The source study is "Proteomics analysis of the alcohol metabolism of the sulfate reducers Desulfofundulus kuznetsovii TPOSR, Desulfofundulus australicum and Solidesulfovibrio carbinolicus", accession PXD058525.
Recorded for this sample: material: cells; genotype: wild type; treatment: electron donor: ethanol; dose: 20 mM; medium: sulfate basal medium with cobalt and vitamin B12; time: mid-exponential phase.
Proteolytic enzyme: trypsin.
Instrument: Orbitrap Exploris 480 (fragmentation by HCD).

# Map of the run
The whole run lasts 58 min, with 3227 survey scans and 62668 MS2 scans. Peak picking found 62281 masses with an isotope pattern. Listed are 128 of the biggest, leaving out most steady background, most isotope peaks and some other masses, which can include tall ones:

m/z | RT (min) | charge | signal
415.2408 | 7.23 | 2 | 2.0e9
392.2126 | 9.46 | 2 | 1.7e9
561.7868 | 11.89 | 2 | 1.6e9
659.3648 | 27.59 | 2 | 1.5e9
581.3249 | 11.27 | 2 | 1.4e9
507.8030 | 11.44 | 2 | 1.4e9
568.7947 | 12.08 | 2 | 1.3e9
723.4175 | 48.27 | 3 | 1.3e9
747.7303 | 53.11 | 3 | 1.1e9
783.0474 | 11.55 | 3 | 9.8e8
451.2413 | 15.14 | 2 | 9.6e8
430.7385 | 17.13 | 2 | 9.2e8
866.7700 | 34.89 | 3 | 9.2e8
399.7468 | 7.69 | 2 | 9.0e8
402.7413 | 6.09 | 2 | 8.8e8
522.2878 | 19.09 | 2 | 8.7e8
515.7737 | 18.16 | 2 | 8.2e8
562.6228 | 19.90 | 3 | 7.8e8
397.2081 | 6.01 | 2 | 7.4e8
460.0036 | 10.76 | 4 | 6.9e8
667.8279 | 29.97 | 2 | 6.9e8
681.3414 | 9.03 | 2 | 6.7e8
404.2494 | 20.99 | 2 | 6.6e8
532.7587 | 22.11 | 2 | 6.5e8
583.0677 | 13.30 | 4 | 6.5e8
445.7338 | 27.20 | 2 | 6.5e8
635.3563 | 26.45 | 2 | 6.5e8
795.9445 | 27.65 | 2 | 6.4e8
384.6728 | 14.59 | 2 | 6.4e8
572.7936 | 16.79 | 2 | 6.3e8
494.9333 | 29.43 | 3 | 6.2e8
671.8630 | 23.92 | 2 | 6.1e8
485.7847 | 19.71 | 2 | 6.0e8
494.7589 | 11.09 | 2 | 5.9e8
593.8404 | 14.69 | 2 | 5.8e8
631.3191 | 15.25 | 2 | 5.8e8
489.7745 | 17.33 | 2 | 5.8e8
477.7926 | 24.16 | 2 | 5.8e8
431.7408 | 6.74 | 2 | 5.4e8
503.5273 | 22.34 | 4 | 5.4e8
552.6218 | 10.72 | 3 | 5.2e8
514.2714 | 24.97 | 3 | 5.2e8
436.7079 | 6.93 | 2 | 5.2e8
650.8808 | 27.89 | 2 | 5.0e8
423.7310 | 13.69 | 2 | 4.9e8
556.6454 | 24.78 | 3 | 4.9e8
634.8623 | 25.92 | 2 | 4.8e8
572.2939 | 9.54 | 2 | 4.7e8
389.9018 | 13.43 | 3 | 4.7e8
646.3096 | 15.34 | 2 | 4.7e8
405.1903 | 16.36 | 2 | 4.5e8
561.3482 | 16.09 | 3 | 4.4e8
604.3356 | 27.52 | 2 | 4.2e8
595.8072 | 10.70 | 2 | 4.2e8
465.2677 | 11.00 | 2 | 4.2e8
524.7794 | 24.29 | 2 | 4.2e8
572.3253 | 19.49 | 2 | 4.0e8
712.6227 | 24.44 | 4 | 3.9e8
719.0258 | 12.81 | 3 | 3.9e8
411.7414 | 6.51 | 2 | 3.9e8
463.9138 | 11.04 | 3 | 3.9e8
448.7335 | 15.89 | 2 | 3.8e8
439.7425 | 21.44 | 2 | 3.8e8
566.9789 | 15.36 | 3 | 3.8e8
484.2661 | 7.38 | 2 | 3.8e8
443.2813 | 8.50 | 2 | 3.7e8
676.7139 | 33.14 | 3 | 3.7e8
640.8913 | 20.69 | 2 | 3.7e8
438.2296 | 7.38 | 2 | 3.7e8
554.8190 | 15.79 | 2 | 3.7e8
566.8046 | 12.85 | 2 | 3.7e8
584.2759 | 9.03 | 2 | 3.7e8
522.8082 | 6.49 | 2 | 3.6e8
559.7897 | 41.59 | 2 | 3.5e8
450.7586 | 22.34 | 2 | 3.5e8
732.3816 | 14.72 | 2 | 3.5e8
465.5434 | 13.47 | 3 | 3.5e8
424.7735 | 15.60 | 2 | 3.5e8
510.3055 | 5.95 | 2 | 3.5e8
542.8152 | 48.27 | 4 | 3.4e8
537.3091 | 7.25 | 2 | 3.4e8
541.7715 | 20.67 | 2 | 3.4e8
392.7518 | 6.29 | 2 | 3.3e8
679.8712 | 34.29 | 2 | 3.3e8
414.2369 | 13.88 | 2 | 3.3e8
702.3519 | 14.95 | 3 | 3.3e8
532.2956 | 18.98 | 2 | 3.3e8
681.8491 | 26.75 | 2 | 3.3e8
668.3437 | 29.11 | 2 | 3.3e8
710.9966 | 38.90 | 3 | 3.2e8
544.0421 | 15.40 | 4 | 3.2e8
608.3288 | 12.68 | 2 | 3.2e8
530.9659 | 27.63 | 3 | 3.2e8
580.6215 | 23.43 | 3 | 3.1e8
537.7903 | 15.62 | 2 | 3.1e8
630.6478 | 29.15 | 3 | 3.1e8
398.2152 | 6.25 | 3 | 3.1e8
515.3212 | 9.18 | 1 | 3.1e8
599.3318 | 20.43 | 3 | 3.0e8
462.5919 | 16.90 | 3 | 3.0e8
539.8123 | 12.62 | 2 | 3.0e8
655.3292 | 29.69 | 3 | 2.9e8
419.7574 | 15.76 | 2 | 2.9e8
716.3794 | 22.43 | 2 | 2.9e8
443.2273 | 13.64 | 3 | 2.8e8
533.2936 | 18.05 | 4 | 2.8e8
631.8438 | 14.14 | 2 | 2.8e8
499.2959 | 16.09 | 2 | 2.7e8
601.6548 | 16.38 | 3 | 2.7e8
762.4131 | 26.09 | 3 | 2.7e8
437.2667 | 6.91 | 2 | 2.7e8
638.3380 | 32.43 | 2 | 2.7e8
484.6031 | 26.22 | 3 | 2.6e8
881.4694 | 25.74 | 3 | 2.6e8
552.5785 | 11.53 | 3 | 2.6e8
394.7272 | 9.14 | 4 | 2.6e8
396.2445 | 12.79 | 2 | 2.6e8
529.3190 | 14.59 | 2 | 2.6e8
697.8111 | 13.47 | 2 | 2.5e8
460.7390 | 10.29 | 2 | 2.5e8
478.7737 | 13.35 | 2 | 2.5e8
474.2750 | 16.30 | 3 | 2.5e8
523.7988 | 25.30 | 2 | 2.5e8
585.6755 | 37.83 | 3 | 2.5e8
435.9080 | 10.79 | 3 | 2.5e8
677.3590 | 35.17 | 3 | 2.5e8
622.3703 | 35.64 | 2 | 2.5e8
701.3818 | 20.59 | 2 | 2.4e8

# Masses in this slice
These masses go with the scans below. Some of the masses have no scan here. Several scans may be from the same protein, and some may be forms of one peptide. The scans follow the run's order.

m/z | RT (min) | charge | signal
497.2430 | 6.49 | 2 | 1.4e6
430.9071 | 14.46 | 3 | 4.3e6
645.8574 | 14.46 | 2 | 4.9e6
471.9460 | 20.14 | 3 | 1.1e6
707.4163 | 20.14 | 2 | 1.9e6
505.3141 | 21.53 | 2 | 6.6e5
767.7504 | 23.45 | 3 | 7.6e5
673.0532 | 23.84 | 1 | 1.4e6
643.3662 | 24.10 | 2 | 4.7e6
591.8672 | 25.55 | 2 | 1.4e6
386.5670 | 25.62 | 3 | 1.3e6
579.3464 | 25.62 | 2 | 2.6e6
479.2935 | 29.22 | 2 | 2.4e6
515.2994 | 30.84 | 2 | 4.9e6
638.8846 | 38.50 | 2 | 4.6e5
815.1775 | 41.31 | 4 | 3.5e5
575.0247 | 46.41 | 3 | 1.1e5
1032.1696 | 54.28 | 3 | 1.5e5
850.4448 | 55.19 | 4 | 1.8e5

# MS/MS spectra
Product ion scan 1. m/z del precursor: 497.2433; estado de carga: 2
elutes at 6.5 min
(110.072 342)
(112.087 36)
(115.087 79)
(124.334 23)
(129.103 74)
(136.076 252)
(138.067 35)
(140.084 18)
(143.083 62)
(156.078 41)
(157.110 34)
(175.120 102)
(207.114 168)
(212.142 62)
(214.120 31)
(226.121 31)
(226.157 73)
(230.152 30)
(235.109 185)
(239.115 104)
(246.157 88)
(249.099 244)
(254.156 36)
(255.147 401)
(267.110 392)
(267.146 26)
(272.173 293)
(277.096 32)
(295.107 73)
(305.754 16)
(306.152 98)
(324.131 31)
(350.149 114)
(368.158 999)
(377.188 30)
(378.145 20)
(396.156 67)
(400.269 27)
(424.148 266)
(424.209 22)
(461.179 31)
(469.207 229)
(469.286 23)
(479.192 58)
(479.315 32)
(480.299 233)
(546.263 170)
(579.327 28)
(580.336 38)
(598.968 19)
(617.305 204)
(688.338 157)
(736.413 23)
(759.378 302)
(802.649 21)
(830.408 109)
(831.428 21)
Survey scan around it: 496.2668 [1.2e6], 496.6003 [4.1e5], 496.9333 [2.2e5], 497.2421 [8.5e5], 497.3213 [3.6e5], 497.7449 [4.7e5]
First choice: YAAAAGQDAR - very high
Source protein: asparagine synthase (glutamine-hydrolyzing) (asnB, A0A4P6HQH8, Solidesulfovibrio carbinolicus)
Fragment matches:
(110.072 342) "unassigned"
(112.087 36) "immonium R-NH3"
(115.087 79) "unassigned"
(124.334 23) "unassigned"
(129.103 74) "unassigned"
(136.076 252) "immonium Y"
(138.067 35) "unassigned"
(140.084 18) "unassigned"
(143.083 62) "unassigned"
(156.078 41) "unassigned"
(157.110 34) "y1-H2O"
(175.120 102) "y1"
(207.114 168) "a2"
(212.142 62) "unassigned"
(214.120 31) "int(AAA)"
(226.121 31) "unassigned"
(226.157 73) "unassigned"
(230.152 30) "unassigned"
(235.109 185) "b2"
(239.115 104) "unassigned"
(246.157 88) "y2"
(249.099 244) "unassigned"
(254.156 36) "unassigned"
(255.147 401) "unassigned"
(267.110 392) "unassigned"
(267.146 26) "unassigned"
(272.173 293) "unassigned"
(277.096 32) "unassigned"
(295.107 73) "unassigned"
(305.754 16) "unassigned"
(306.152 98) "b3"
(324.131 31) "unassigned"
(350.149 114) "unassigned"
(368.158 999) "unassigned"
(377.188 30) "b4"
(378.145 20) "unassigned"
(396.156 67) "unassigned"
(400.269 27) "unassigned"
(424.148 266) "unassigned"
(424.209 22) "unassigned"
(461.179 31) "unassigned"
(469.207 229) "unassigned"
(469.286 23) "unassigned"
(479.192 58) "unassigned"
(479.315 32) "unassigned"
(480.299 233) "unassigned"
(546.263 170) "y5"
(579.327 28) "unassigned"
(580.336 38) "unassigned"
(598.968 19) "unassigned"
(617.305 204) "y6"
(688.338 157) "y7"
(736.413 23) "unassigned"
(759.378 302) "y8"
(802.649 21) "unassigned"
(830.408 109) "y9"
(831.428 21) "unassigned"

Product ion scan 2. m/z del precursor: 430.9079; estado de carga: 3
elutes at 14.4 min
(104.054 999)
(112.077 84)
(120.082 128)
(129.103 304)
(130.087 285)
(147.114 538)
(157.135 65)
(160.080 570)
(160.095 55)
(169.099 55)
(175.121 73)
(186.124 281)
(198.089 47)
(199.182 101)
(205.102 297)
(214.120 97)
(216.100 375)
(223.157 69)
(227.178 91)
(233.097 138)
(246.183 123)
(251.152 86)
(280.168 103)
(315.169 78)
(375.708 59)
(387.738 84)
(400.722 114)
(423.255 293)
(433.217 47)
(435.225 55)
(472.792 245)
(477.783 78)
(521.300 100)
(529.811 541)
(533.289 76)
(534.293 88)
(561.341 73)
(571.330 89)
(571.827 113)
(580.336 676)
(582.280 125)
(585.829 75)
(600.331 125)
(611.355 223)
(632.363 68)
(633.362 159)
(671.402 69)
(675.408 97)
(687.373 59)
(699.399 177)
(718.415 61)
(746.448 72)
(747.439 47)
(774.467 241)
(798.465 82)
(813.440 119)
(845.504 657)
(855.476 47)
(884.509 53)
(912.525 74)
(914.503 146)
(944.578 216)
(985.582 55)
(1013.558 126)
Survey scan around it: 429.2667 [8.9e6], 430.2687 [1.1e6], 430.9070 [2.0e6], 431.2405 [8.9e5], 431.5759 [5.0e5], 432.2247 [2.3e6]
First choice: MTNVAGRPAFVK - very high
Source protein: Uncharacterized protein (C3Y92_02085, A0A4P6HH62, Solidesulfovibrio carbinolicus)
Fragment matches:
(104.054 999) "immonium M"
(112.077 84) "unassigned"
(120.082 128) "immonium F"
(129.103 304) "y1-H2O"
(130.087 285) "y1-NH3"
(147.114 538) "y1"
(157.135 65) "unassigned"
(160.080 570) "unassigned"
(160.095 55) "unassigned"
(169.099 55) "int(PA)"
(175.121 73) "unassigned"
(186.124 281) "int(NV-CO)"
(198.089 47) "int(TN-H2O)"
(199.182 101) "unassigned"
(205.102 297) "a2"
(214.120 97) "int(NV)"
(216.100 375) "int(TN)"
(223.157 69) "unassigned"
(227.178 91) "unassigned"
(233.097 138) "b2"
(246.183 123) "y2"
(251.152 86) "unassigned"
(280.168 103) "unassigned"
(315.169 78) "int(TNV)"
(375.708 59) "unassigned"
(387.738 84) "y7^2"
(400.722 114) "unassigned"
(423.255 293) "y8^2"
(433.217 47) "unassigned"
(435.225 55) "unassigned"
(472.792 245) "y9^2"
(477.783 78) "unassigned"
(521.300 100) "y10-NH3^2"
(529.811 541) "y10^2"
(533.289 76) "unassigned"
(534.293 88) "unassigned"
(561.341 73) "y5"
(571.330 89) "y11-H2O^2"
(571.827 113) "y11-NH3^2"
(580.336 676) "y11^2"
(582.280 125) "unassigned"
(585.829 75) "unassigned"
(600.331 125) "unassigned"
(611.355 223) "unassigned"
(632.363 68) "unassigned"
(633.362 159) "unassigned"
(671.402 69) "unassigned"
(675.408 97) "unassigned"
(687.373 59) "unassigned"
(699.399 177) "unassigned"
(718.415 61) "unassigned"
(746.448 72) "unassigned"
(747.439 47) "unassigned"
(774.467 241) "y7"
(798.465 82) "unassigned"
(813.440 119) "unassigned"
(845.504 657) "y8"
(855.476 47) "unassigned"
(884.509 53) "unassigned"
(912.525 74) "unassigned"
(914.503 146) "unassigned"
(944.578 216) "y9"
(985.582 55) "unassigned"
(1013.558 126) "unassigned"

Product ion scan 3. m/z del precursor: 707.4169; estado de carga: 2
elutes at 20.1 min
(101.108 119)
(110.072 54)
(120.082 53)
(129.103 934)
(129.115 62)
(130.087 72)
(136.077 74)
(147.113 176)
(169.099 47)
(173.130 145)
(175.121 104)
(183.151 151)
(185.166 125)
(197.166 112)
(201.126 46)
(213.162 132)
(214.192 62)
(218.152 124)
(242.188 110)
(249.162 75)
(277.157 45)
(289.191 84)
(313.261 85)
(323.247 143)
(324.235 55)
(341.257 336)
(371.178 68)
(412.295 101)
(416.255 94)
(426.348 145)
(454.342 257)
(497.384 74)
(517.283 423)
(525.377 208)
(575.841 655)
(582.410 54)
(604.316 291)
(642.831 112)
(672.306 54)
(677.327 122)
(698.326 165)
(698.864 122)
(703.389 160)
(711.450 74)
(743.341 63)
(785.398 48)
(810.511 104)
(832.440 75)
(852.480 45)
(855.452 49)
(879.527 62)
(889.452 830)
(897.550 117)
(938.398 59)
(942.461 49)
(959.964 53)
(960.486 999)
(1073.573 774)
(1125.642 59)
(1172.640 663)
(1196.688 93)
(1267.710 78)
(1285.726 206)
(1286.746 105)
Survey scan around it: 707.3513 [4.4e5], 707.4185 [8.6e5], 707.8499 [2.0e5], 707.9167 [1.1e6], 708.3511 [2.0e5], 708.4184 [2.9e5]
First choice: KLVIAGEVSPMAAK - very high
Source protein: Uncharacterized protein (C3Y92_02085, A0A4P6HH62, Solidesulfovibrio carbinolicus)
Fragment matches:
(101.108 119) "a1"
(110.072 54) "unassigned"
(120.082 53) "unassigned"
(129.103 934) "y1-H2O"
(129.115 62) "unassigned"
(130.087 72) "y1-NH3"
(136.077 74) "unassigned"
(147.113 176) "y1"
(169.099 47) "unassigned"
(173.130 145) "unassigned"
(175.121 104) "unassigned"
(183.151 151) "unassigned"
(185.166 125) "int(LV-CO)"
(197.166 112) "unassigned"
(201.126 46) "y2-NH3"
(213.162 132) "int(LV)"
(214.192 62) "a2"
(218.152 124) "y2"
(242.188 110) "b2"
(249.162 75) "unassigned"
(277.157 45) "unassigned"
(289.191 84) "y3"
(313.261 85) "a3"
(323.247 143) "b3-H2O"
(324.235 55) "b3-NH3"
(341.257 336) "b3"
(371.178 68) "int(PMAA)"
(412.295 101) "unassigned"
(416.255 94) "unassigned"
(426.348 145) "a4"
(454.342 257) "b4"
(497.384 74) "a5"
(517.283 423) "y5"
(525.377 208) "b5"
(575.841 655) "unassigned"
(582.410 54) "b6"
(604.316 291) "y6"
(642.831 112) "unassigned"
(672.306 54) "unassigned"
(677.327 122) "unassigned"
(698.326 165) "unassigned"
(698.864 122) "unassigned"
(703.389 160) "y7"
(711.450 74) "b7"
(743.341 63) "unassigned"
(785.398 48) "unassigned"
(810.511 104) "b8"
(832.440 75) "y8"
(852.480 45) "unassigned"
(855.452 49) "unassigned"
(879.527 62) "b9-H2O"
(889.452 830) "y9"
(897.550 117) "b9"
(938.398 59) "unassigned"
(942.461 49) "unassigned"
(959.964 53) "unassigned"
(960.486 999) "y10"
(1073.573 774) "y11"
(1125.642 59) "b11"
(1172.640 663) "y12"
(1196.688 93) "b12"
(1267.710 78) "b13"
(1285.726 206) "y13"
(1286.746 105) "unassigned"

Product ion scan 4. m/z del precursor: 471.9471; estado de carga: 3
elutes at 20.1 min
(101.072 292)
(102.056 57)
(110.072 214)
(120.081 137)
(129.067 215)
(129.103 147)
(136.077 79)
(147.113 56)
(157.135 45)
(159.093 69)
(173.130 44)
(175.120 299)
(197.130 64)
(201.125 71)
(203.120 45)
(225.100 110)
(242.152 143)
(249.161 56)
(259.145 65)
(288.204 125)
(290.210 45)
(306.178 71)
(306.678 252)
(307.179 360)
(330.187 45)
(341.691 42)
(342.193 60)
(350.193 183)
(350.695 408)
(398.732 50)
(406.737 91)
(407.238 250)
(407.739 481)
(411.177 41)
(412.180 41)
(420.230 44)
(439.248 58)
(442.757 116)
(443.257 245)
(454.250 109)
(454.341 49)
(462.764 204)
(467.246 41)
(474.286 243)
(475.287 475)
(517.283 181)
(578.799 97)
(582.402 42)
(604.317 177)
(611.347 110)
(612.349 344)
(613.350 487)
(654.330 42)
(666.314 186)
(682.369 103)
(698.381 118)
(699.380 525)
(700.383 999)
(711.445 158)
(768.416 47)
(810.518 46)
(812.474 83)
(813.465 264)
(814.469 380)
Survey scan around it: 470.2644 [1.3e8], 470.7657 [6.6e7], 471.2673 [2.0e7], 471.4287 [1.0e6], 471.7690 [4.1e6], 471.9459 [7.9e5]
Same neutral mass as scan 3, at another charge and at about the same time. Shared peaks include scan 3's b4, b6, b7, b8, y1, y5 and y6.
First choice: KLVIAGEVSPMAAK - high
Source protein: Uncharacterized protein (C3Y92_02085, A0A4P6HH62, Solidesulfovibrio carbinolicus)
Fragment matches:
(101.072 292) "unassigned"
(102.056 57) "immonium E"
(110.072 214) "unassigned"
(120.081 137) "unassigned"
(129.067 215) "unassigned"
(129.103 147) "y1-H2O"
(136.077 79) "unassigned"
(147.113 56) "y1"
(157.135 45) "unassigned"
(159.093 69) "unassigned"
(173.130 44) "unassigned"
(175.120 299) "unassigned"
(197.130 64) "unassigned"
(201.125 71) "y2-NH3"
(203.120 45) "unassigned"
(225.100 110) "unassigned"
(242.152 143) "unassigned"
(249.161 56) "unassigned"
(259.145 65) "y5^2"
(288.204 125) "unassigned"
(290.210 45) "unassigned"
(306.178 71) "unassigned"
(306.678 252) "unassigned"
(307.179 360) "unassigned"
(330.187 45) "unassigned"
(341.691 42) "unassigned"
(342.193 60) "unassigned"
(350.193 183) "unassigned"
(350.695 408) "unassigned"
(398.732 50) "unassigned"
(406.737 91) "unassigned"
(407.238 250) "unassigned"
(407.739 481) "unassigned"
(411.177 41) "unassigned"
(412.180 41) "unassigned"
(420.230 44) "y4"
(439.248 58) "unassigned"
(442.757 116) "unassigned"
(443.257 245) "unassigned"
(454.250 109) "unassigned"
(454.341 49) "b4"
(462.764 204) "unassigned"
(467.246 41) "unassigned"
(474.286 243) "unassigned"
(475.287 475) "unassigned"
(517.283 181) "y5"
(578.799 97) "unassigned"
(582.402 42) "b6"
(604.317 177) "y6"
(611.347 110) "unassigned"
(612.349 344) "unassigned"
(613.350 487) "unassigned"
(654.330 42) "unassigned"
(666.314 186) "unassigned"
(682.369 103) "unassigned"
(698.381 118) "unassigned"
(699.380 525) "unassigned"
(700.383 999) "unassigned"
(711.445 158) "b7"
(768.416 47) "unassigned"
(810.518 46) "b8"
(812.474 83) "unassigned"
(813.465 264) "unassigned"
(814.469 380) "unassigned"

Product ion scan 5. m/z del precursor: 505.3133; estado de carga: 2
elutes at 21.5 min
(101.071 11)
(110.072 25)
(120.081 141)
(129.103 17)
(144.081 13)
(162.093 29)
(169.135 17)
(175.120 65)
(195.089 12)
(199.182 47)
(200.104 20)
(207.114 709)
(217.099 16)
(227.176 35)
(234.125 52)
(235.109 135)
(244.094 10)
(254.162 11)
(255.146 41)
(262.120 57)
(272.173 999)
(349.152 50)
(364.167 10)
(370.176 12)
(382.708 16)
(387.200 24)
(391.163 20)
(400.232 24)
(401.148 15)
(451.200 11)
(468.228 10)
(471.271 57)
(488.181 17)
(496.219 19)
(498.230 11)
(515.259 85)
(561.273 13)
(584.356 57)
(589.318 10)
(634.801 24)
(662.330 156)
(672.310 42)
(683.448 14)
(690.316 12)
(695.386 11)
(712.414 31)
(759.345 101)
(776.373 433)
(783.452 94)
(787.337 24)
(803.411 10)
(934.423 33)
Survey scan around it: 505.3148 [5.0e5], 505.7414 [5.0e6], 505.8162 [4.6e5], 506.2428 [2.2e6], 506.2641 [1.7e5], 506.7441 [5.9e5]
First choice: LLAQLAGAPR - very high
Source protein: DNA-binding response regulator (C3Y92_05900, A0A4P6HI26, Solidesulfovibrio carbinolicus)
Fragment matches:
(101.071 11) "immonium Q"
(110.072 25) "unassigned"
(120.081 141) "unassigned"
(129.103 17) "unassigned"
(144.081 13) "unassigned"
(162.093 29) "unassigned"
(169.135 17) "unassigned"
(175.120 65) "y1"
(195.089 12) "unassigned"
(199.182 47) "a2"
(200.104 20) "int(AGA)"
(207.114 709) "unassigned"
(217.099 16) "unassigned"
(227.176 35) "b2"
(234.125 52) "unassigned"
(235.109 135) "unassigned"
(244.094 10) "unassigned"
(254.162 11) "y2-H2O"
(255.146 41) "y2-NH3"
(262.120 57) "unassigned"
(272.173 999) "y2"
(349.152 50) "unassigned"
(364.167 10) "unassigned"
(370.176 12) "unassigned"
(382.708 16) "unassigned"
(387.200 24) "unassigned"
(391.163 20) "unassigned"
(400.232 24) "y4"
(401.148 15) "unassigned"
(451.200 11) "unassigned"
(468.228 10) "unassigned"
(471.271 57) "y5"
(488.181 17) "unassigned"
(496.219 19) "unassigned"
(498.230 11) "unassigned"
(515.259 85) "unassigned"
(561.273 13) "unassigned"
(584.356 57) "y6"
(589.318 10) "unassigned"
(634.801 24) "unassigned"
(662.330 156) "unassigned"
(672.310 42) "unassigned"
(683.448 14) "unassigned"
(690.316 12) "unassigned"
(695.386 11) "y7-NH3"
(712.414 31) "y7"
(759.345 101) "unassigned"
(776.373 433) "unassigned"
(783.452 94) "y8"
(787.337 24) "unassigned"
(803.411 10) "unassigned"
(934.423 33) "unassigned"

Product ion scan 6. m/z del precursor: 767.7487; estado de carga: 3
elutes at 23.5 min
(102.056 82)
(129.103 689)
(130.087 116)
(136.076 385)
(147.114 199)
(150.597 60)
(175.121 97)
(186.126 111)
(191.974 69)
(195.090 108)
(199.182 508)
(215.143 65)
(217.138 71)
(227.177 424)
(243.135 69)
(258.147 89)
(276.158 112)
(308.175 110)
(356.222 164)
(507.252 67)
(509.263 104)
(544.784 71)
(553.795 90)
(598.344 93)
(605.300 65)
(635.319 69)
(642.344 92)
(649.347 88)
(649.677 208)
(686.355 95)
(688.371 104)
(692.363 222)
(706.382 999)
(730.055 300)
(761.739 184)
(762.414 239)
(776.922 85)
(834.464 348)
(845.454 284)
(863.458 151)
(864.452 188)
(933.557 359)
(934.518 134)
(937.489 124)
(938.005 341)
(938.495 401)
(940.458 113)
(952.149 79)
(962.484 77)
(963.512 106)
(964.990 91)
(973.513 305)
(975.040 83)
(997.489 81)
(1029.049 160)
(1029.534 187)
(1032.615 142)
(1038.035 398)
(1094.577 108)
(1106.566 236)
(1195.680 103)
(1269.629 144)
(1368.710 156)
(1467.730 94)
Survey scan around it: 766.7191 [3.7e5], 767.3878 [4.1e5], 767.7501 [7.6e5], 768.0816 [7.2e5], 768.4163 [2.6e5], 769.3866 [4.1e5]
First choice: ILEAGQHNATAYVVKPFSVEK - very high
Source protein: Response regulator (C3Y92_01430, A0A4P6HFT3, Solidesulfovibrio carbinolicus)
Fragment matches:
(102.056 82) "immonium E"
(129.103 689) "y1-H2O"
(130.087 116) "y1-NH3"
(136.076 385) "immonium Y"
(147.114 199) "y1"
(150.597 60) "unassigned"
(175.121 97) "unassigned"
(186.126 111) "unassigned"
(191.974 69) "unassigned"
(195.090 108) "unassigned"
(199.182 508) "a2"
(215.143 65) "int(LE-CO)"
(217.138 71) "unassigned"
(227.177 424) "b2"
(243.135 69) "int(LE)"
(258.147 89) "y2-H2O"
(276.158 112) "y2"
(308.175 110) "unassigned"
(356.222 164) "b3"
(507.252 67) "unassigned"
(509.263 104) "b10-H2O^2"
(544.784 71) "b11-H2O^2"
(553.795 90) "b11^2"
(598.344 93) "y10^2"
(605.300 65) "unassigned"
(635.319 69) "b12^2"
(642.344 92) "unassigned"
(649.347 88) "y18^3"
(649.677 208) "unassigned"
(686.355 95) "unassigned"
(688.371 104) "y6-H2O"
(692.363 222) "y19^3"
(706.382 999) "y6"
(730.055 300) "y20^3"
(761.739 184) "precursor-H2O^3"
(762.414 239) "unassigned"
(776.922 85) "y14^2"
(834.464 348) "y7"
(845.454 284) "y15^2"
(863.458 151) "b8"
(864.452 188) "unassigned"
(933.557 359) "y8"
(934.518 134) "unassigned"
(937.489 124) "unassigned"
(938.005 341) "y17^2"
(938.495 401) "unassigned"
(940.458 113) "unassigned"
(952.149 79) "unassigned"
(962.484 77) "unassigned"
(963.512 106) "unassigned"
(964.990 91) "y18-NH3^2"
(973.513 305) "y18^2"
(975.040 83) "unassigned"
(997.489 81) "unassigned"
(1029.049 160) "y19-H2O^2"
(1029.534 187) "y19-NH3^2"
(1032.615 142) "y9"
(1038.035 398) "y19^2"
(1094.577 108) "y20^2"
(1106.566 236) "b11"
(1195.680 103) "y10"
(1269.629 144) "b12"
(1368.710 156) "b13"
(1467.730 94) "unassigned"

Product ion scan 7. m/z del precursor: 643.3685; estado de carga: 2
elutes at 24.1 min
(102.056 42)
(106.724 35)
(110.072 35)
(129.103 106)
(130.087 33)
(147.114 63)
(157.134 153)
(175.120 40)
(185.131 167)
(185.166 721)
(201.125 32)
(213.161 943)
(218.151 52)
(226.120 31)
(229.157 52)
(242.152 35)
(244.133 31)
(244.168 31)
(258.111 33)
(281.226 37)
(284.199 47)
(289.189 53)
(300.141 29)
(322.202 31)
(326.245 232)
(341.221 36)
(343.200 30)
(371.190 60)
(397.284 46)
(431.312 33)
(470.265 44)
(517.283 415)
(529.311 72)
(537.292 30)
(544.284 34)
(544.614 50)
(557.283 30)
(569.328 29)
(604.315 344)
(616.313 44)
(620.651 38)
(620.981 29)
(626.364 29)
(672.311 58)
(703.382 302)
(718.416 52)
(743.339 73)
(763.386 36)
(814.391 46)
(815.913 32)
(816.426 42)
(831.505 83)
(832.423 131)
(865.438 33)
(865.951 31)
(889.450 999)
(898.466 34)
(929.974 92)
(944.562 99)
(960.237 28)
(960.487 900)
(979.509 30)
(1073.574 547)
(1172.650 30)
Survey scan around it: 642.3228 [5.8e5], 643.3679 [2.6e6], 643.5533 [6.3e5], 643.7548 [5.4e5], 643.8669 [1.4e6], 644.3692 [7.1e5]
Relative to scan 3, the neutral mass is about 128.10 Da lighter. The peaks in common include scan 3's y5, y6, y7, y8, y9, y10, y11 and y12. Moved by the same mass: that scan's b3 to 213.161 (b2 here), b4 to 326.245 (b3 here), b5 to 397.284 (b4 here).
First choice: LVIAGEVSPMAAK - very high
Source protein: Uncharacterized protein (C3Y92_02085, A0A4P6HH62, Solidesulfovibrio carbinolicus)
Fragment matches:
(102.056 42) "immonium E"
(106.724 35) "unassigned"
(110.072 35) "unassigned"
(129.103 106) "y1-H2O"
(130.087 33) "y1-NH3"
(147.114 63) "y1"
(157.134 153) "int(IA-CO)"
(175.120 40) "unassigned"
(185.131 167) "int(IA)"
(185.166 721) "a2"
(201.125 32) "y2-NH3"
(213.161 943) "b2"
(218.151 52) "y2"
(226.120 31) "unassigned"
(229.157 52) "unassigned"
(242.152 35) "int(IAG)"
(244.133 31) "unassigned"
(244.168 31) "unassigned"
(258.111 33) "int(AGE)"
(281.226 37) "unassigned"
(284.199 47) "int(VIA)"
(289.189 53) "y3"
(300.141 29) "int(PMA)"
(322.202 31) "unassigned"
(326.245 232) "b3"
(341.221 36) "int(VIAG)"
(343.200 30) "unassigned"
(371.190 60) "unassigned"
(397.284 46) "b4"
(431.312 33) "unassigned"
(470.265 44) "unassigned"
(517.283 415) "y5"
(529.311 72) "unassigned"
(537.292 30) "y11^2"
(544.284 34) "unassigned"
(544.614 50) "unassigned"
(557.283 30) "unassigned"
(569.328 29) "unassigned"
(604.315 344) "y6"
(616.313 44) "unassigned"
(620.651 38) "unassigned"
(620.981 29) "unassigned"
(626.364 29) "unassigned"
(672.311 58) "unassigned"
(703.382 302) "y7"
(718.416 52) "unassigned"
(743.339 73) "unassigned"
(763.386 36) "unassigned"
(814.391 46) "unassigned"
(815.913 32) "unassigned"
(816.426 42) "unassigned"
(831.505 83) "unassigned"
(832.423 131) "y8"
(865.438 33) "unassigned"
(865.951 31) "unassigned"
(889.450 999) "y9"
(898.466 34) "unassigned"
(929.974 92) "unassigned"
(944.562 99) "unassigned"
(960.237 28) "unassigned"
(960.487 900) "y10"
(979.509 30) "unassigned"
(1073.574 547) "y11"
(1172.650 30) "y12"

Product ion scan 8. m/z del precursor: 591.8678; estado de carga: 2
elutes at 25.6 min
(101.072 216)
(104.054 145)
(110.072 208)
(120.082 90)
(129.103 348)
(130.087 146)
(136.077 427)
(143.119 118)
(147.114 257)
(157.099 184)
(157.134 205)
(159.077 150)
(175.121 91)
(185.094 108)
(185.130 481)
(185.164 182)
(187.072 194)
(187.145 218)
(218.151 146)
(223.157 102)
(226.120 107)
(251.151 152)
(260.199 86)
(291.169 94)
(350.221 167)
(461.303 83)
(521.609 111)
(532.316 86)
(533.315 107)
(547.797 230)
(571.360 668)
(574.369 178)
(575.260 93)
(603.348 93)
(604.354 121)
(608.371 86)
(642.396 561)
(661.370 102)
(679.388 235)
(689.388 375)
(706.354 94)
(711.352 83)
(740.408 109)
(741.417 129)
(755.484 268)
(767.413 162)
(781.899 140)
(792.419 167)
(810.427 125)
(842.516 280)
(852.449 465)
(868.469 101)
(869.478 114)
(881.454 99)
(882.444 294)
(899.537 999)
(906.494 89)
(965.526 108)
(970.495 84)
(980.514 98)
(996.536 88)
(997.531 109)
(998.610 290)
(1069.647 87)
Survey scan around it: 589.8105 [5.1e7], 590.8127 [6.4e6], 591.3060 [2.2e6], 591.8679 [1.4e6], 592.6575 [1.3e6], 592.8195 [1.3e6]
First choice: LAVGSLAPTVVR - very high
Source protein: Molybdopterin dehydrogenase (C3Y92_15910, A0A4P6HPL2, Solidesulfovibrio carbinolicus)
Fragment matches:
(101.072 216) "unassigned"
(104.054 145) "unassigned"
(110.072 208) "unassigned"
(120.082 90) "unassigned"
(129.103 348) "unassigned"
(130.087 146) "unassigned"
(136.077 427) "unassigned"
(143.119 118) "unassigned"
(147.114 257) "unassigned"
(157.099 184) "unassigned"
(157.134 205) "a2"
(159.077 150) "unassigned"
(175.121 91) "y1"
(185.094 108) "unassigned"
(185.130 481) "b2"
(185.164 182) "unassigned"
(187.072 194) "unassigned"
(187.145 218) "unassigned"
(218.151 146) "unassigned"
(223.157 102) "unassigned"
(226.120 107) "unassigned"
(251.151 152) "unassigned"
(260.199 86) "unassigned"
(291.169 94) "unassigned"
(350.221 167) "unassigned"
(461.303 83) "unassigned"
(521.609 111) "unassigned"
(532.316 86) "unassigned"
(533.315 107) "unassigned"
(547.797 230) "unassigned"
(571.360 668) "y5"
(574.369 178) "unassigned"
(575.260 93) "unassigned"
(603.348 93) "unassigned"
(604.354 121) "unassigned"
(608.371 86) "unassigned"
(642.396 561) "y6"
(661.370 102) "unassigned"
(679.388 235) "unassigned"
(689.388 375) "unassigned"
(706.354 94) "unassigned"
(711.352 83) "unassigned"
(740.408 109) "unassigned"
(741.417 129) "unassigned"
(755.484 268) "y7"
(767.413 162) "unassigned"
(781.899 140) "unassigned"
(792.419 167) "unassigned"
(810.427 125) "unassigned"
(842.516 280) "y8"
(852.449 465) "unassigned"
(868.469 101) "unassigned"
(869.478 114) "unassigned"
(881.454 99) "unassigned"
(882.444 294) "unassigned"
(899.537 999) "y9"
(906.494 89) "unassigned"
(965.526 108) "unassigned"
(970.495 84) "unassigned"
(980.514 98) "unassigned"
(996.536 88) "unassigned"
(997.531 109) "unassigned"
(998.610 290) "y10"
(1069.647 87) "y11"
Probable co-eluting peptide: VIHIESMLYDGKEIK, 3+, precursor 592.32. Ions: 147.114 is y1 | 260.199 is y2 | 350.221 is b3 | 689.388 is y6 | 810.427 is b7 | 852.449 is y7

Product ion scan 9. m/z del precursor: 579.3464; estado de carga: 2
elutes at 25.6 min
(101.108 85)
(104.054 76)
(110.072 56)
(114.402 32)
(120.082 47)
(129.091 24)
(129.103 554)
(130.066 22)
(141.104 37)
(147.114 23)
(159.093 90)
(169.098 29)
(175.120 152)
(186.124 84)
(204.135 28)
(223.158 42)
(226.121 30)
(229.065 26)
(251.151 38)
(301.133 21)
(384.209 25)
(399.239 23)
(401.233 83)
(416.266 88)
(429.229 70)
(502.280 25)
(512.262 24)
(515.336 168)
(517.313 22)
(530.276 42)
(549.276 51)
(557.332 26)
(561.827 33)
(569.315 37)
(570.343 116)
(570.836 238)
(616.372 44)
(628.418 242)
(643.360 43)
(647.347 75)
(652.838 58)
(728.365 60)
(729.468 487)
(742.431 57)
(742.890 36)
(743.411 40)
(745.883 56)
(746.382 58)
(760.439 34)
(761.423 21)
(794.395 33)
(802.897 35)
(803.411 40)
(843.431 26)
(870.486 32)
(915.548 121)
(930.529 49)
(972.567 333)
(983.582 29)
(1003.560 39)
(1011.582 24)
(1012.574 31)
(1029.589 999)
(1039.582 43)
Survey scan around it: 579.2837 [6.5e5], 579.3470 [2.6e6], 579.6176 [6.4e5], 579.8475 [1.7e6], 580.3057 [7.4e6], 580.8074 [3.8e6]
First choice: KGGWTLVQLR - very high
Source protein: Uncharacterized protein (C3Y92_02085, A0A4P6HH62, Solidesulfovibrio carbinolicus)
Fragment matches:
(101.108 85) "a1"
(104.054 76) "unassigned"
(110.072 56) "unassigned"
(114.402 32) "unassigned"
(120.082 47) "unassigned"
(129.091 24) "unassigned"
(129.103 554) "unassigned"
(130.066 22) "unassigned"
(141.104 37) "unassigned"
(147.114 23) "unassigned"
(159.093 90) "immonium W"
(169.098 29) "b2-NH3"
(175.120 152) "y1"
(186.124 84) "b2"
(204.135 28) "unassigned"
(223.158 42) "unassigned"
(226.121 30) "b3-NH3"
(229.065 26) "unassigned"
(251.151 38) "unassigned"
(301.133 21) "int(GGW)"
(384.209 25) "unassigned"
(399.239 23) "y3-NH3"
(401.233 83) "a4"
(416.266 88) "y3"
(429.229 70) "b4"
(502.280 25) "a5"
(512.262 24) "b5-H2O"
(515.336 168) "y4"
(517.313 22) "unassigned"
(530.276 42) "b5"
(549.276 51) "unassigned"
(557.332 26) "unassigned"
(561.827 33) "unassigned"
(569.315 37) "unassigned"
(570.343 116) "precursor-H2O^2"
(570.836 238) "precursor-NH3^2"
(616.372 44) "unassigned"
(628.418 242) "y5"
(643.360 43) "b6"
(647.347 75) "unassigned"
(652.838 58) "unassigned"
(728.365 60) "unassigned"
(729.468 487) "y6"
(742.431 57) "b7"
(742.890 36) "unassigned"
(743.411 40) "unassigned"
(745.883 56) "unassigned"
(746.382 58) "unassigned"
(760.439 34) "unassigned"
(761.423 21) "unassigned"
(794.395 33) "unassigned"
(802.897 35) "unassigned"
(803.411 40) "unassigned"
(843.431 26) "unassigned"
(870.486 32) "b8"
(915.548 121) "y7"
(930.529 49) "unassigned"
(972.567 333) "y8"
(983.582 29) "b9"
(1003.560 39) "unassigned"
(1011.582 24) "y9-H2O"
(1012.574 31) "y9-NH3"
(1029.589 999) "y9"
(1039.582 43) "unassigned"

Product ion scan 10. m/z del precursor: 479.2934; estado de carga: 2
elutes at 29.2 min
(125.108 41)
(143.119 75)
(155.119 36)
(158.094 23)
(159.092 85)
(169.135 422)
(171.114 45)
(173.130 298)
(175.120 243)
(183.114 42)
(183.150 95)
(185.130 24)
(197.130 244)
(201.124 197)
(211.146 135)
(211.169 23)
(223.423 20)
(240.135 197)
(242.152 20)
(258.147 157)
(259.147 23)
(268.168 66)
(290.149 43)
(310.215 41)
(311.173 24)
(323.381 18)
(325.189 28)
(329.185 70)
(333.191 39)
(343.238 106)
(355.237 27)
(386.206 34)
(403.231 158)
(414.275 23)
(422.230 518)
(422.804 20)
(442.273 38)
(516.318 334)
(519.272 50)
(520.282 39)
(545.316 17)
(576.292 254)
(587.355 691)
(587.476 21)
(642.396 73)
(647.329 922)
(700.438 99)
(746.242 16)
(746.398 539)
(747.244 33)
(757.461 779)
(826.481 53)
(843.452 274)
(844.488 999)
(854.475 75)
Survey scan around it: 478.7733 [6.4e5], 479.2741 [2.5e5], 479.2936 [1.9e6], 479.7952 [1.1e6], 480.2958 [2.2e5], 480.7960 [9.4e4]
First choice: LSGLALLDR - very high
Source protein: Response regulator (C3Y92_01430, A0A4P6HFT3, Solidesulfovibrio carbinolicus)
Fragment matches:
(125.108 41) "unassigned"
(143.119 75) "int(GL-CO)"
(155.119 36) "unassigned"
(158.094 23) "y1-NH3"
(159.092 85) "unassigned"
(169.135 422) "unassigned"
(171.114 45) "int(GL)"
(173.130 298) "a2"
(175.120 243) "y1"
(183.114 42) "b2-H2O"
(183.150 95) "unassigned"
(185.130 24) "int(LA)"
(197.130 244) "unassigned"
(201.124 197) "b2"
(211.146 135) "unassigned"
(211.169 23) "unassigned"
(223.423 20) "unassigned"
(240.135 197) "b3-H2O"
(242.152 20) "int(GLA)"
(258.147 157) "b3"
(259.147 23) "unassigned"
(268.168 66) "unassigned"
(290.149 43) "y2"
(310.215 41) "unassigned"
(311.173 24) "unassigned"
(323.381 18) "unassigned"
(325.189 28) "unassigned"
(329.185 70) "int(SGLA)"
(333.191 39) "unassigned"
(343.238 106) "unassigned"
(355.237 27) "int(GLAL)"
(386.206 34) "y3-NH3"
(403.231 158) "y3"
(414.275 23) "a5"
(422.230 518) "unassigned"
(422.804 20) "unassigned"
(442.273 38) "b5"
(516.318 334) "y4"
(519.272 50) "unassigned"
(520.282 39) "unassigned"
(545.316 17) "unassigned"
(576.292 254) "unassigned"
(587.355 691) "y5"
(587.476 21) "unassigned"
(642.396 73) "unassigned"
(647.329 922) "unassigned"
(700.438 99) "y6"
(746.242 16) "unassigned"
(746.398 539) "unassigned"
(747.244 33) "unassigned"
(757.461 779) "y7"
(826.481 53) "y8-H2O"
(843.452 274) "unassigned"
(844.488 999) "y8"
(854.475 75) "unassigned"

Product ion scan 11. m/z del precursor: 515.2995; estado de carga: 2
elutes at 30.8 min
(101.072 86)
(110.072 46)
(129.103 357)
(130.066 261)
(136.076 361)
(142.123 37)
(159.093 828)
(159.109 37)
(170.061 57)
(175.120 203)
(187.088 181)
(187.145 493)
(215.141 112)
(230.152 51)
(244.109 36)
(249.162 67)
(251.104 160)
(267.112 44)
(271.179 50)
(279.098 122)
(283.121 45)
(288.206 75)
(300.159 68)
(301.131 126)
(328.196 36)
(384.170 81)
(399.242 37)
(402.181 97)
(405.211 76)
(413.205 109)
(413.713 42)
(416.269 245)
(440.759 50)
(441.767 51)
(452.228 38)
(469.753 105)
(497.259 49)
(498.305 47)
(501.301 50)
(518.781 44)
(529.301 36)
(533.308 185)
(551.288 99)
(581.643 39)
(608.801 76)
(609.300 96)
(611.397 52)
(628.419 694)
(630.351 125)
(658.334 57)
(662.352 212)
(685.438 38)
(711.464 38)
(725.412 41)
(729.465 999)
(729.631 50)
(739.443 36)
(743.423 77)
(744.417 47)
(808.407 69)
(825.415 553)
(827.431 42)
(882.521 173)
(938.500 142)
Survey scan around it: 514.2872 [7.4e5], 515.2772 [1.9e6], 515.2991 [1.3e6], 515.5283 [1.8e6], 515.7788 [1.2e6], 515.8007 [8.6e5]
Relative to scan 9, this peptide measures about 128.09 Da lighter. The peaks in common include scan 9's y1, y3, y5 and y6. Moved by the same mass: that scan's b4 to 301.131 (b3 here), b5 to 402.181 (b4 here).
First choice: GGWTLVQLR - very high
Source protein: Uncharacterized protein (C3Y92_02085, A0A4P6HH62, Solidesulfovibrio carbinolicus)
Fragment matches:
(101.072 86) "immonium Q"
(110.072 46) "unassigned"
(129.103 357) "unassigned"
(130.066 261) "unassigned"
(136.076 361) "unassigned"
(142.123 37) "unassigned"
(159.093 828) "immonium W"
(159.109 37) "unassigned"
(170.061 57) "unassigned"
(175.120 203) "y1"
(187.088 181) "unassigned"
(187.145 493) "unassigned"
(215.141 112) "unassigned"
(230.152 51) "unassigned"
(244.109 36) "int(GW)"
(249.162 67) "unassigned"
(251.104 160) "unassigned"
(267.112 44) "unassigned"
(271.179 50) "y2-NH3"
(279.098 122) "unassigned"
(283.121 45) "b3-H2O"
(288.206 75) "y2"
(300.159 68) "unassigned"
(301.131 126) "b3"
(328.196 36) "unassigned"
(384.170 81) "b4-H2O"
(399.242 37) "y3-NH3"
(402.181 97) "b4"
(405.211 76) "unassigned"
(413.205 109) "unassigned"
(413.713 42) "unassigned"
(416.269 245) "y3"
(440.759 50) "unassigned"
(441.767 51) "unassigned"
(452.228 38) "unassigned"
(469.753 105) "unassigned"
(497.259 49) "b5-H2O"
(498.305 47) "y4-NH3"
(501.301 50) "unassigned"
(518.781 44) "unassigned"
(529.301 36) "unassigned"
(533.308 185) "unassigned"
(551.288 99) "unassigned"
(581.643 39) "unassigned"
(608.801 76) "unassigned"
(609.300 96) "unassigned"
(611.397 52) "y5-NH3"
(628.419 694) "y5"
(630.351 125) "unassigned"
(658.334 57) "unassigned"
(662.352 212) "unassigned"
(685.438 38) "unassigned"
(711.464 38) "y6-H2O"
(725.412 41) "unassigned"
(729.465 999) "y6"
(729.631 50) "unassigned"
(739.443 36) "unassigned"
(743.423 77) "unassigned"
(744.417 47) "unassigned"
(808.407 69) "unassigned"
(825.415 553) "unassigned"
(827.431 42) "unassigned"
(882.521 173) "unassigned"
(938.500 142) "unassigned"
Probable co-eluting peptide: TLTKADIVDYIYEKTER, 4+, precursor 515.28. Ions: 215.141 is b2 | 405.211 is y3 | 533.308 is y4 | 630.351 is b6 | 662.352 is y5 | 825.415 is y6 | 938.500 is y7

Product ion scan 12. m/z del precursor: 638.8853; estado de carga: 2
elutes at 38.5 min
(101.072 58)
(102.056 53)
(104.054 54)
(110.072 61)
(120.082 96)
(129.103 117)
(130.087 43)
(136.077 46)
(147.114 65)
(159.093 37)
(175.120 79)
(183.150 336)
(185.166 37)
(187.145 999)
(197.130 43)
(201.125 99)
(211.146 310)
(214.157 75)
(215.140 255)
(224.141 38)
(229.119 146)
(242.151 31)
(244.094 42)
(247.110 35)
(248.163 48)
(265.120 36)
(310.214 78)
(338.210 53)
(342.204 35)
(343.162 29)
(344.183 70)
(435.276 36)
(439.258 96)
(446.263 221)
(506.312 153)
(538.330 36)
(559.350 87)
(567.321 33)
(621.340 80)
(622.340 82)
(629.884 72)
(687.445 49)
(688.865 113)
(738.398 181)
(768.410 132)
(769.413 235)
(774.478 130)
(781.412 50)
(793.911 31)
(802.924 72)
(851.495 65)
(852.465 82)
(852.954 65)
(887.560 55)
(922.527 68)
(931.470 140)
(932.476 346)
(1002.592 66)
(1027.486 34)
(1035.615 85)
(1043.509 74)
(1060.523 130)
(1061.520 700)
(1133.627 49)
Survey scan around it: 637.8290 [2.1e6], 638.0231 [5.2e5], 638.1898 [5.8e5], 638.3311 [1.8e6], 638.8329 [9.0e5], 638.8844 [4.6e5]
First choice: QLLALTLTEFK - high
Source protein: DNA-binding response regulator (C3Y92_05900, A0A4P6HI26, Solidesulfovibrio carbinolicus)
Fragment matches:
(101.072 58) "a1"
(102.056 53) "immonium E"
(104.054 54) "unassigned"
(110.072 61) "unassigned"
(120.082 96) "immonium F"
(129.103 117) "y1-H2O"
(130.087 43) "y1-NH3"
(136.077 46) "unassigned"
(147.114 65) "y1"
(159.093 37) "unassigned"
(175.120 79) "unassigned"
(183.150 336) "unassigned"
(185.166 37) "unassigned"
(187.145 999) "unassigned"
(197.130 43) "unassigned"
(201.125 99) "unassigned"
(211.146 310) "unassigned"
(214.157 75) "a2"
(215.140 255) "unassigned"
(224.141 38) "b2-H2O"
(229.119 146) "unassigned"
(242.151 31) "b2"
(244.094 42) "unassigned"
(247.110 35) "unassigned"
(248.163 48) "unassigned"
(265.120 36) "unassigned"
(310.214 78) "unassigned"
(338.210 53) "b3-NH3"
(342.204 35) "unassigned"
(343.162 29) "unassigned"
(344.183 70) "unassigned"
(435.276 36) "unassigned"
(439.258 96) "unassigned"
(446.263 221) "unassigned"
(506.312 153) "unassigned"
(538.330 36) "unassigned"
(559.350 87) "unassigned"
(567.321 33) "unassigned"
(621.340 80) "unassigned"
(622.340 82) "unassigned"
(629.884 72) "precursor-H2O^2"
(687.445 49) "unassigned"
(688.865 113) "unassigned"
(738.398 181) "y6"
(768.410 132) "unassigned"
(769.413 235) "unassigned"
(774.478 130) "unassigned"
(781.412 50) "unassigned"
(793.911 31) "unassigned"
(802.924 72) "unassigned"
(851.495 65) "y7"
(852.465 82) "unassigned"
(852.954 65) "unassigned"
(887.560 55) "unassigned"
(922.527 68) "y8"
(931.470 140) "unassigned"
(932.476 346) "unassigned"
(1002.592 66) "unassigned"
(1027.486 34) "unassigned"
(1035.615 85) "y9"
(1043.509 74) "unassigned"
(1060.523 130) "unassigned"
(1061.520 700) "unassigned"
(1133.627 49) "unassigned"
Probable co-eluting peptide: TIEYFDAFLR, 2+, precursor 637.83. Ions: 175.120 is y1 | 215.140 is b2 | 344.183 is b3 | 435.276 is y3 | 506.312 is y4 | 621.340 is y5 | 768.410 is y6 | 931.470 is y7

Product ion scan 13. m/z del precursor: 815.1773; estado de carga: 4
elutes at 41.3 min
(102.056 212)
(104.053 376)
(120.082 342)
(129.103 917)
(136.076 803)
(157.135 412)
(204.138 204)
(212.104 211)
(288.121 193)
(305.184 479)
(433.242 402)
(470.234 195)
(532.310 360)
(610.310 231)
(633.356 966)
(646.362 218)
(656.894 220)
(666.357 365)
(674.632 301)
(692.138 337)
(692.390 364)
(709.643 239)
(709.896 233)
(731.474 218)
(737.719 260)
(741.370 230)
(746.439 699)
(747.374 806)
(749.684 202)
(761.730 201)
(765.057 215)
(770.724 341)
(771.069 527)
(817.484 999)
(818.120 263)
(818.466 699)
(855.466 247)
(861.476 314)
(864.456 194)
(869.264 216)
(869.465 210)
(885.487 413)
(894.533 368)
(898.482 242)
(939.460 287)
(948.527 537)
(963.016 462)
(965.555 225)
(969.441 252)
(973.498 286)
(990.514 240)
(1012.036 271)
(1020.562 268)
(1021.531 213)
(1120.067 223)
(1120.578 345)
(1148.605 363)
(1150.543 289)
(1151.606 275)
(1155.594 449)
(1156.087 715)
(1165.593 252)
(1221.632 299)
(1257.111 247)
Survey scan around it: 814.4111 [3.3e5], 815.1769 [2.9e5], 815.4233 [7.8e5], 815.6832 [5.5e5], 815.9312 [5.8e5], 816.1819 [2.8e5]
First choice: none found

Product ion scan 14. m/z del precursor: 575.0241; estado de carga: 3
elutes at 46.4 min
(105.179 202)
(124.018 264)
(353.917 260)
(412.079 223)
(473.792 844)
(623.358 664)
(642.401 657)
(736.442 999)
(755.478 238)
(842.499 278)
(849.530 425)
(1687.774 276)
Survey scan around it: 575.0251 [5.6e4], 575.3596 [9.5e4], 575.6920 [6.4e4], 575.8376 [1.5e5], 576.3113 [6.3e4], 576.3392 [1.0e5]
First choice: LAVLAQALTSLGSPLIR - low
Source protein: Molybdopterin dehydrogenase (C3Y92_15910, A0A4P6HPL2, Solidesulfovibrio carbinolicus), if the peptide is right
Fragment matches:
(105.179 202) "unassigned"
(124.018 264) "unassigned"
(353.917 260) "unassigned"
(412.079 223) "unassigned"
(473.792 844) "unassigned"
(623.358 664) "unassigned"
(642.401 657) "y6"
(736.442 999) "unassigned"
(755.478 238) "y7"
(842.499 278) "y8"
(849.530 425) "unassigned"
(1687.774 276) "unassigned"

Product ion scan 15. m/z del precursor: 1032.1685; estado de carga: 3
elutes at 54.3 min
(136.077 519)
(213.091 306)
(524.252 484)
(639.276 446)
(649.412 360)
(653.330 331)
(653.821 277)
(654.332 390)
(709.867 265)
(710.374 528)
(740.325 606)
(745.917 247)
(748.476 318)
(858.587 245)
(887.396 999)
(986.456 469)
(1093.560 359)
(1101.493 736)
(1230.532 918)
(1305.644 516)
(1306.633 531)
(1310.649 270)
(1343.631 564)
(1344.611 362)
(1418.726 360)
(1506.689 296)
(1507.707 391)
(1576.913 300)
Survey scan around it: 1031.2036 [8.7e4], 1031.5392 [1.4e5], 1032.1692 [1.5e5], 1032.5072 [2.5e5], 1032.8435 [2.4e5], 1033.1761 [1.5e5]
First choice: AHTILIVDDDPDIVAYLEDVFTDEGYR - high
Source protein: Response regulatory domain-containing protein (C3Y92_14660, A0A4P6HSM7, Solidesulfovibrio carbinolicus)
Fragment matches:
(136.077 519) "immonium Y"
(213.091 306) "int(DP)"
(524.252 484) "y4"
(639.276 446) "y5"
(649.412 360) "b6"
(653.330 331) "b12^2"
(653.821 277) "unassigned"
(654.332 390) "unassigned"
(709.867 265) "b13^2"
(710.374 528) "unassigned"
(740.325 606) "y6"
(745.917 247) "unassigned"
(748.476 318) "b7"
(858.587 245) "unassigned"
(887.396 999) "y7"
(986.456 469) "y8"
(1093.560 359) "b10"
(1101.493 736) "y9"
(1230.532 918) "y10"
(1305.644 516) "b12"
(1306.633 531) "unassigned"
(1310.649 270) "unassigned"
(1343.631 564) "y11"
(1344.611 362) "unassigned"
(1418.726 360) "b13"
(1506.689 296) "y12"
(1507.707 391) "unassigned"
(1576.913 300) "unassigned"

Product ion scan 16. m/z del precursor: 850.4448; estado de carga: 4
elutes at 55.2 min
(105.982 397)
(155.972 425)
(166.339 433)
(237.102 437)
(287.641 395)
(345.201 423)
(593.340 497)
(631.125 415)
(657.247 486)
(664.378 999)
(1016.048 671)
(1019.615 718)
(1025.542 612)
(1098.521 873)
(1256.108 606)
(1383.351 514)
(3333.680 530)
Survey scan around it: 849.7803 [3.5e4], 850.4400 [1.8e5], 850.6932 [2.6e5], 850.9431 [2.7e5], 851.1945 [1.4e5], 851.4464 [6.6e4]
First choice: SEWQHGRESLVLIAEDESEIAEILAAYLAR - low
Source protein: DNA-binding response regulator (C3Y92_05900, A0A4P6HI26, Solidesulfovibrio carbinolicus), if the peptide is right
Fragment matches:
(105.982 397) "unassigned"
(155.972 425) "unassigned"
(166.339 433) "unassigned"
(237.102 437) "unassigned"
(287.641 395) "unassigned"
(345.201 423) "unassigned"
(593.340 497) "y5"
(631.125 415) "unassigned"
(657.247 486) "unassigned"
(664.378 999) "y6"
(1016.048 671) "unassigned"
(1019.615 718) "unassigned"
(1025.542 612) "unassigned"
(1098.521 873) "b19^2"
(1256.108 606) "unassigned"
(1383.351 514) "unassigned"
(3333.680 530) "unassigned"

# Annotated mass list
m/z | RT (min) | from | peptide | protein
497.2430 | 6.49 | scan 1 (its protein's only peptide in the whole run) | YAAAAGQDAR | asnB (rests on one peptide)
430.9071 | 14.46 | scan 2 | MTNVAGRPAFVK | Uncharacterized protein (A0A4P6HH62)
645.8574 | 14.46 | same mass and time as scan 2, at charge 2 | MTNVAGRPAFVK | Uncharacterized protein (A0A4P6HH62)
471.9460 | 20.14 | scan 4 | KLVIAGEVSPMAAK | Uncharacterized protein (A0A4P6HH62)
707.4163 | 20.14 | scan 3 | KLVIAGEVSPMAAK | Uncharacterized protein (A0A4P6HH62)
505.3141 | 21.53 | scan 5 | LLAQLAGAPR | DNA-binding response regulator (A0A4P6HI26)
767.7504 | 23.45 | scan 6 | ILEAGQHNATAYVVKPFSVEK | Response regulator (A0A4P6HFT3)
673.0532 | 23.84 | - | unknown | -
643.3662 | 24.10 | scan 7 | LVIAGEVSPMAAK | Uncharacterized protein (A0A4P6HH62)
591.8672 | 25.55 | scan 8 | LAVGSLAPTVVR | Molybdopterin dehydrogenase (A0A4P6HPL2)
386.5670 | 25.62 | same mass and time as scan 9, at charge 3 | KGGWTLVQLR | Uncharacterized protein (A0A4P6HH62)
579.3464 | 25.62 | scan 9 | KGGWTLVQLR | Uncharacterized protein (A0A4P6HH62)
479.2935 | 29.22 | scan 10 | LSGLALLDR | Response regulator (A0A4P6HFT3)
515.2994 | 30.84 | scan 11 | GGWTLVQLR | Uncharacterized protein (A0A4P6HH62)
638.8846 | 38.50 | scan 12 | QLLALTLTEFK | DNA-binding response regulator (A0A4P6HI26)
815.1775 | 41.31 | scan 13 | unknown | -
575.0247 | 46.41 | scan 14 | LAVLAQALTSLGSPLIR (uncertain) | Molybdopterin dehydrogenase (A0A4P6HPL2), if the peptide is right
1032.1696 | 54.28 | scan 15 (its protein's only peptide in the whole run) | AHTILIVDDDPDIVAYLEDVFTDEGYR | Response regulatory domain-containing protein (A0A4P6HSM7) (rests on one peptide)
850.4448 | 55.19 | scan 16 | SEWQHGRESLVLIAEDESEIAEILAAYLAR (uncertain) | DNA-binding response regulator (A0A4P6HI26), if the peptide is right

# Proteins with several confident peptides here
- Scans 2, 3, 4, 7, 9 and 11: 5 peptides of Uncharacterized protein (C3Y92_02085, A0A4P6HH62, Solidesulfovibrio carbinolicus). These scans cover residues 299-310, 395-408 and 412-421 of its 428 residues.
- Scans 5 and 12: 2 peptides of DNA-binding response regulator (C3Y92_05900, A0A4P6HI26, Solidesulfovibrio carbinolicus). These scans cover residues 168-188 of its 245 residues. Scan 16 may belong here too.
- Scans 6 and 10: 2 peptides of Response regulator (C3Y92_01430, A0A4P6HFT3, Solidesulfovibrio carbinolicus). These scans cover residues 63-71 and 95-115 of its 126 residues.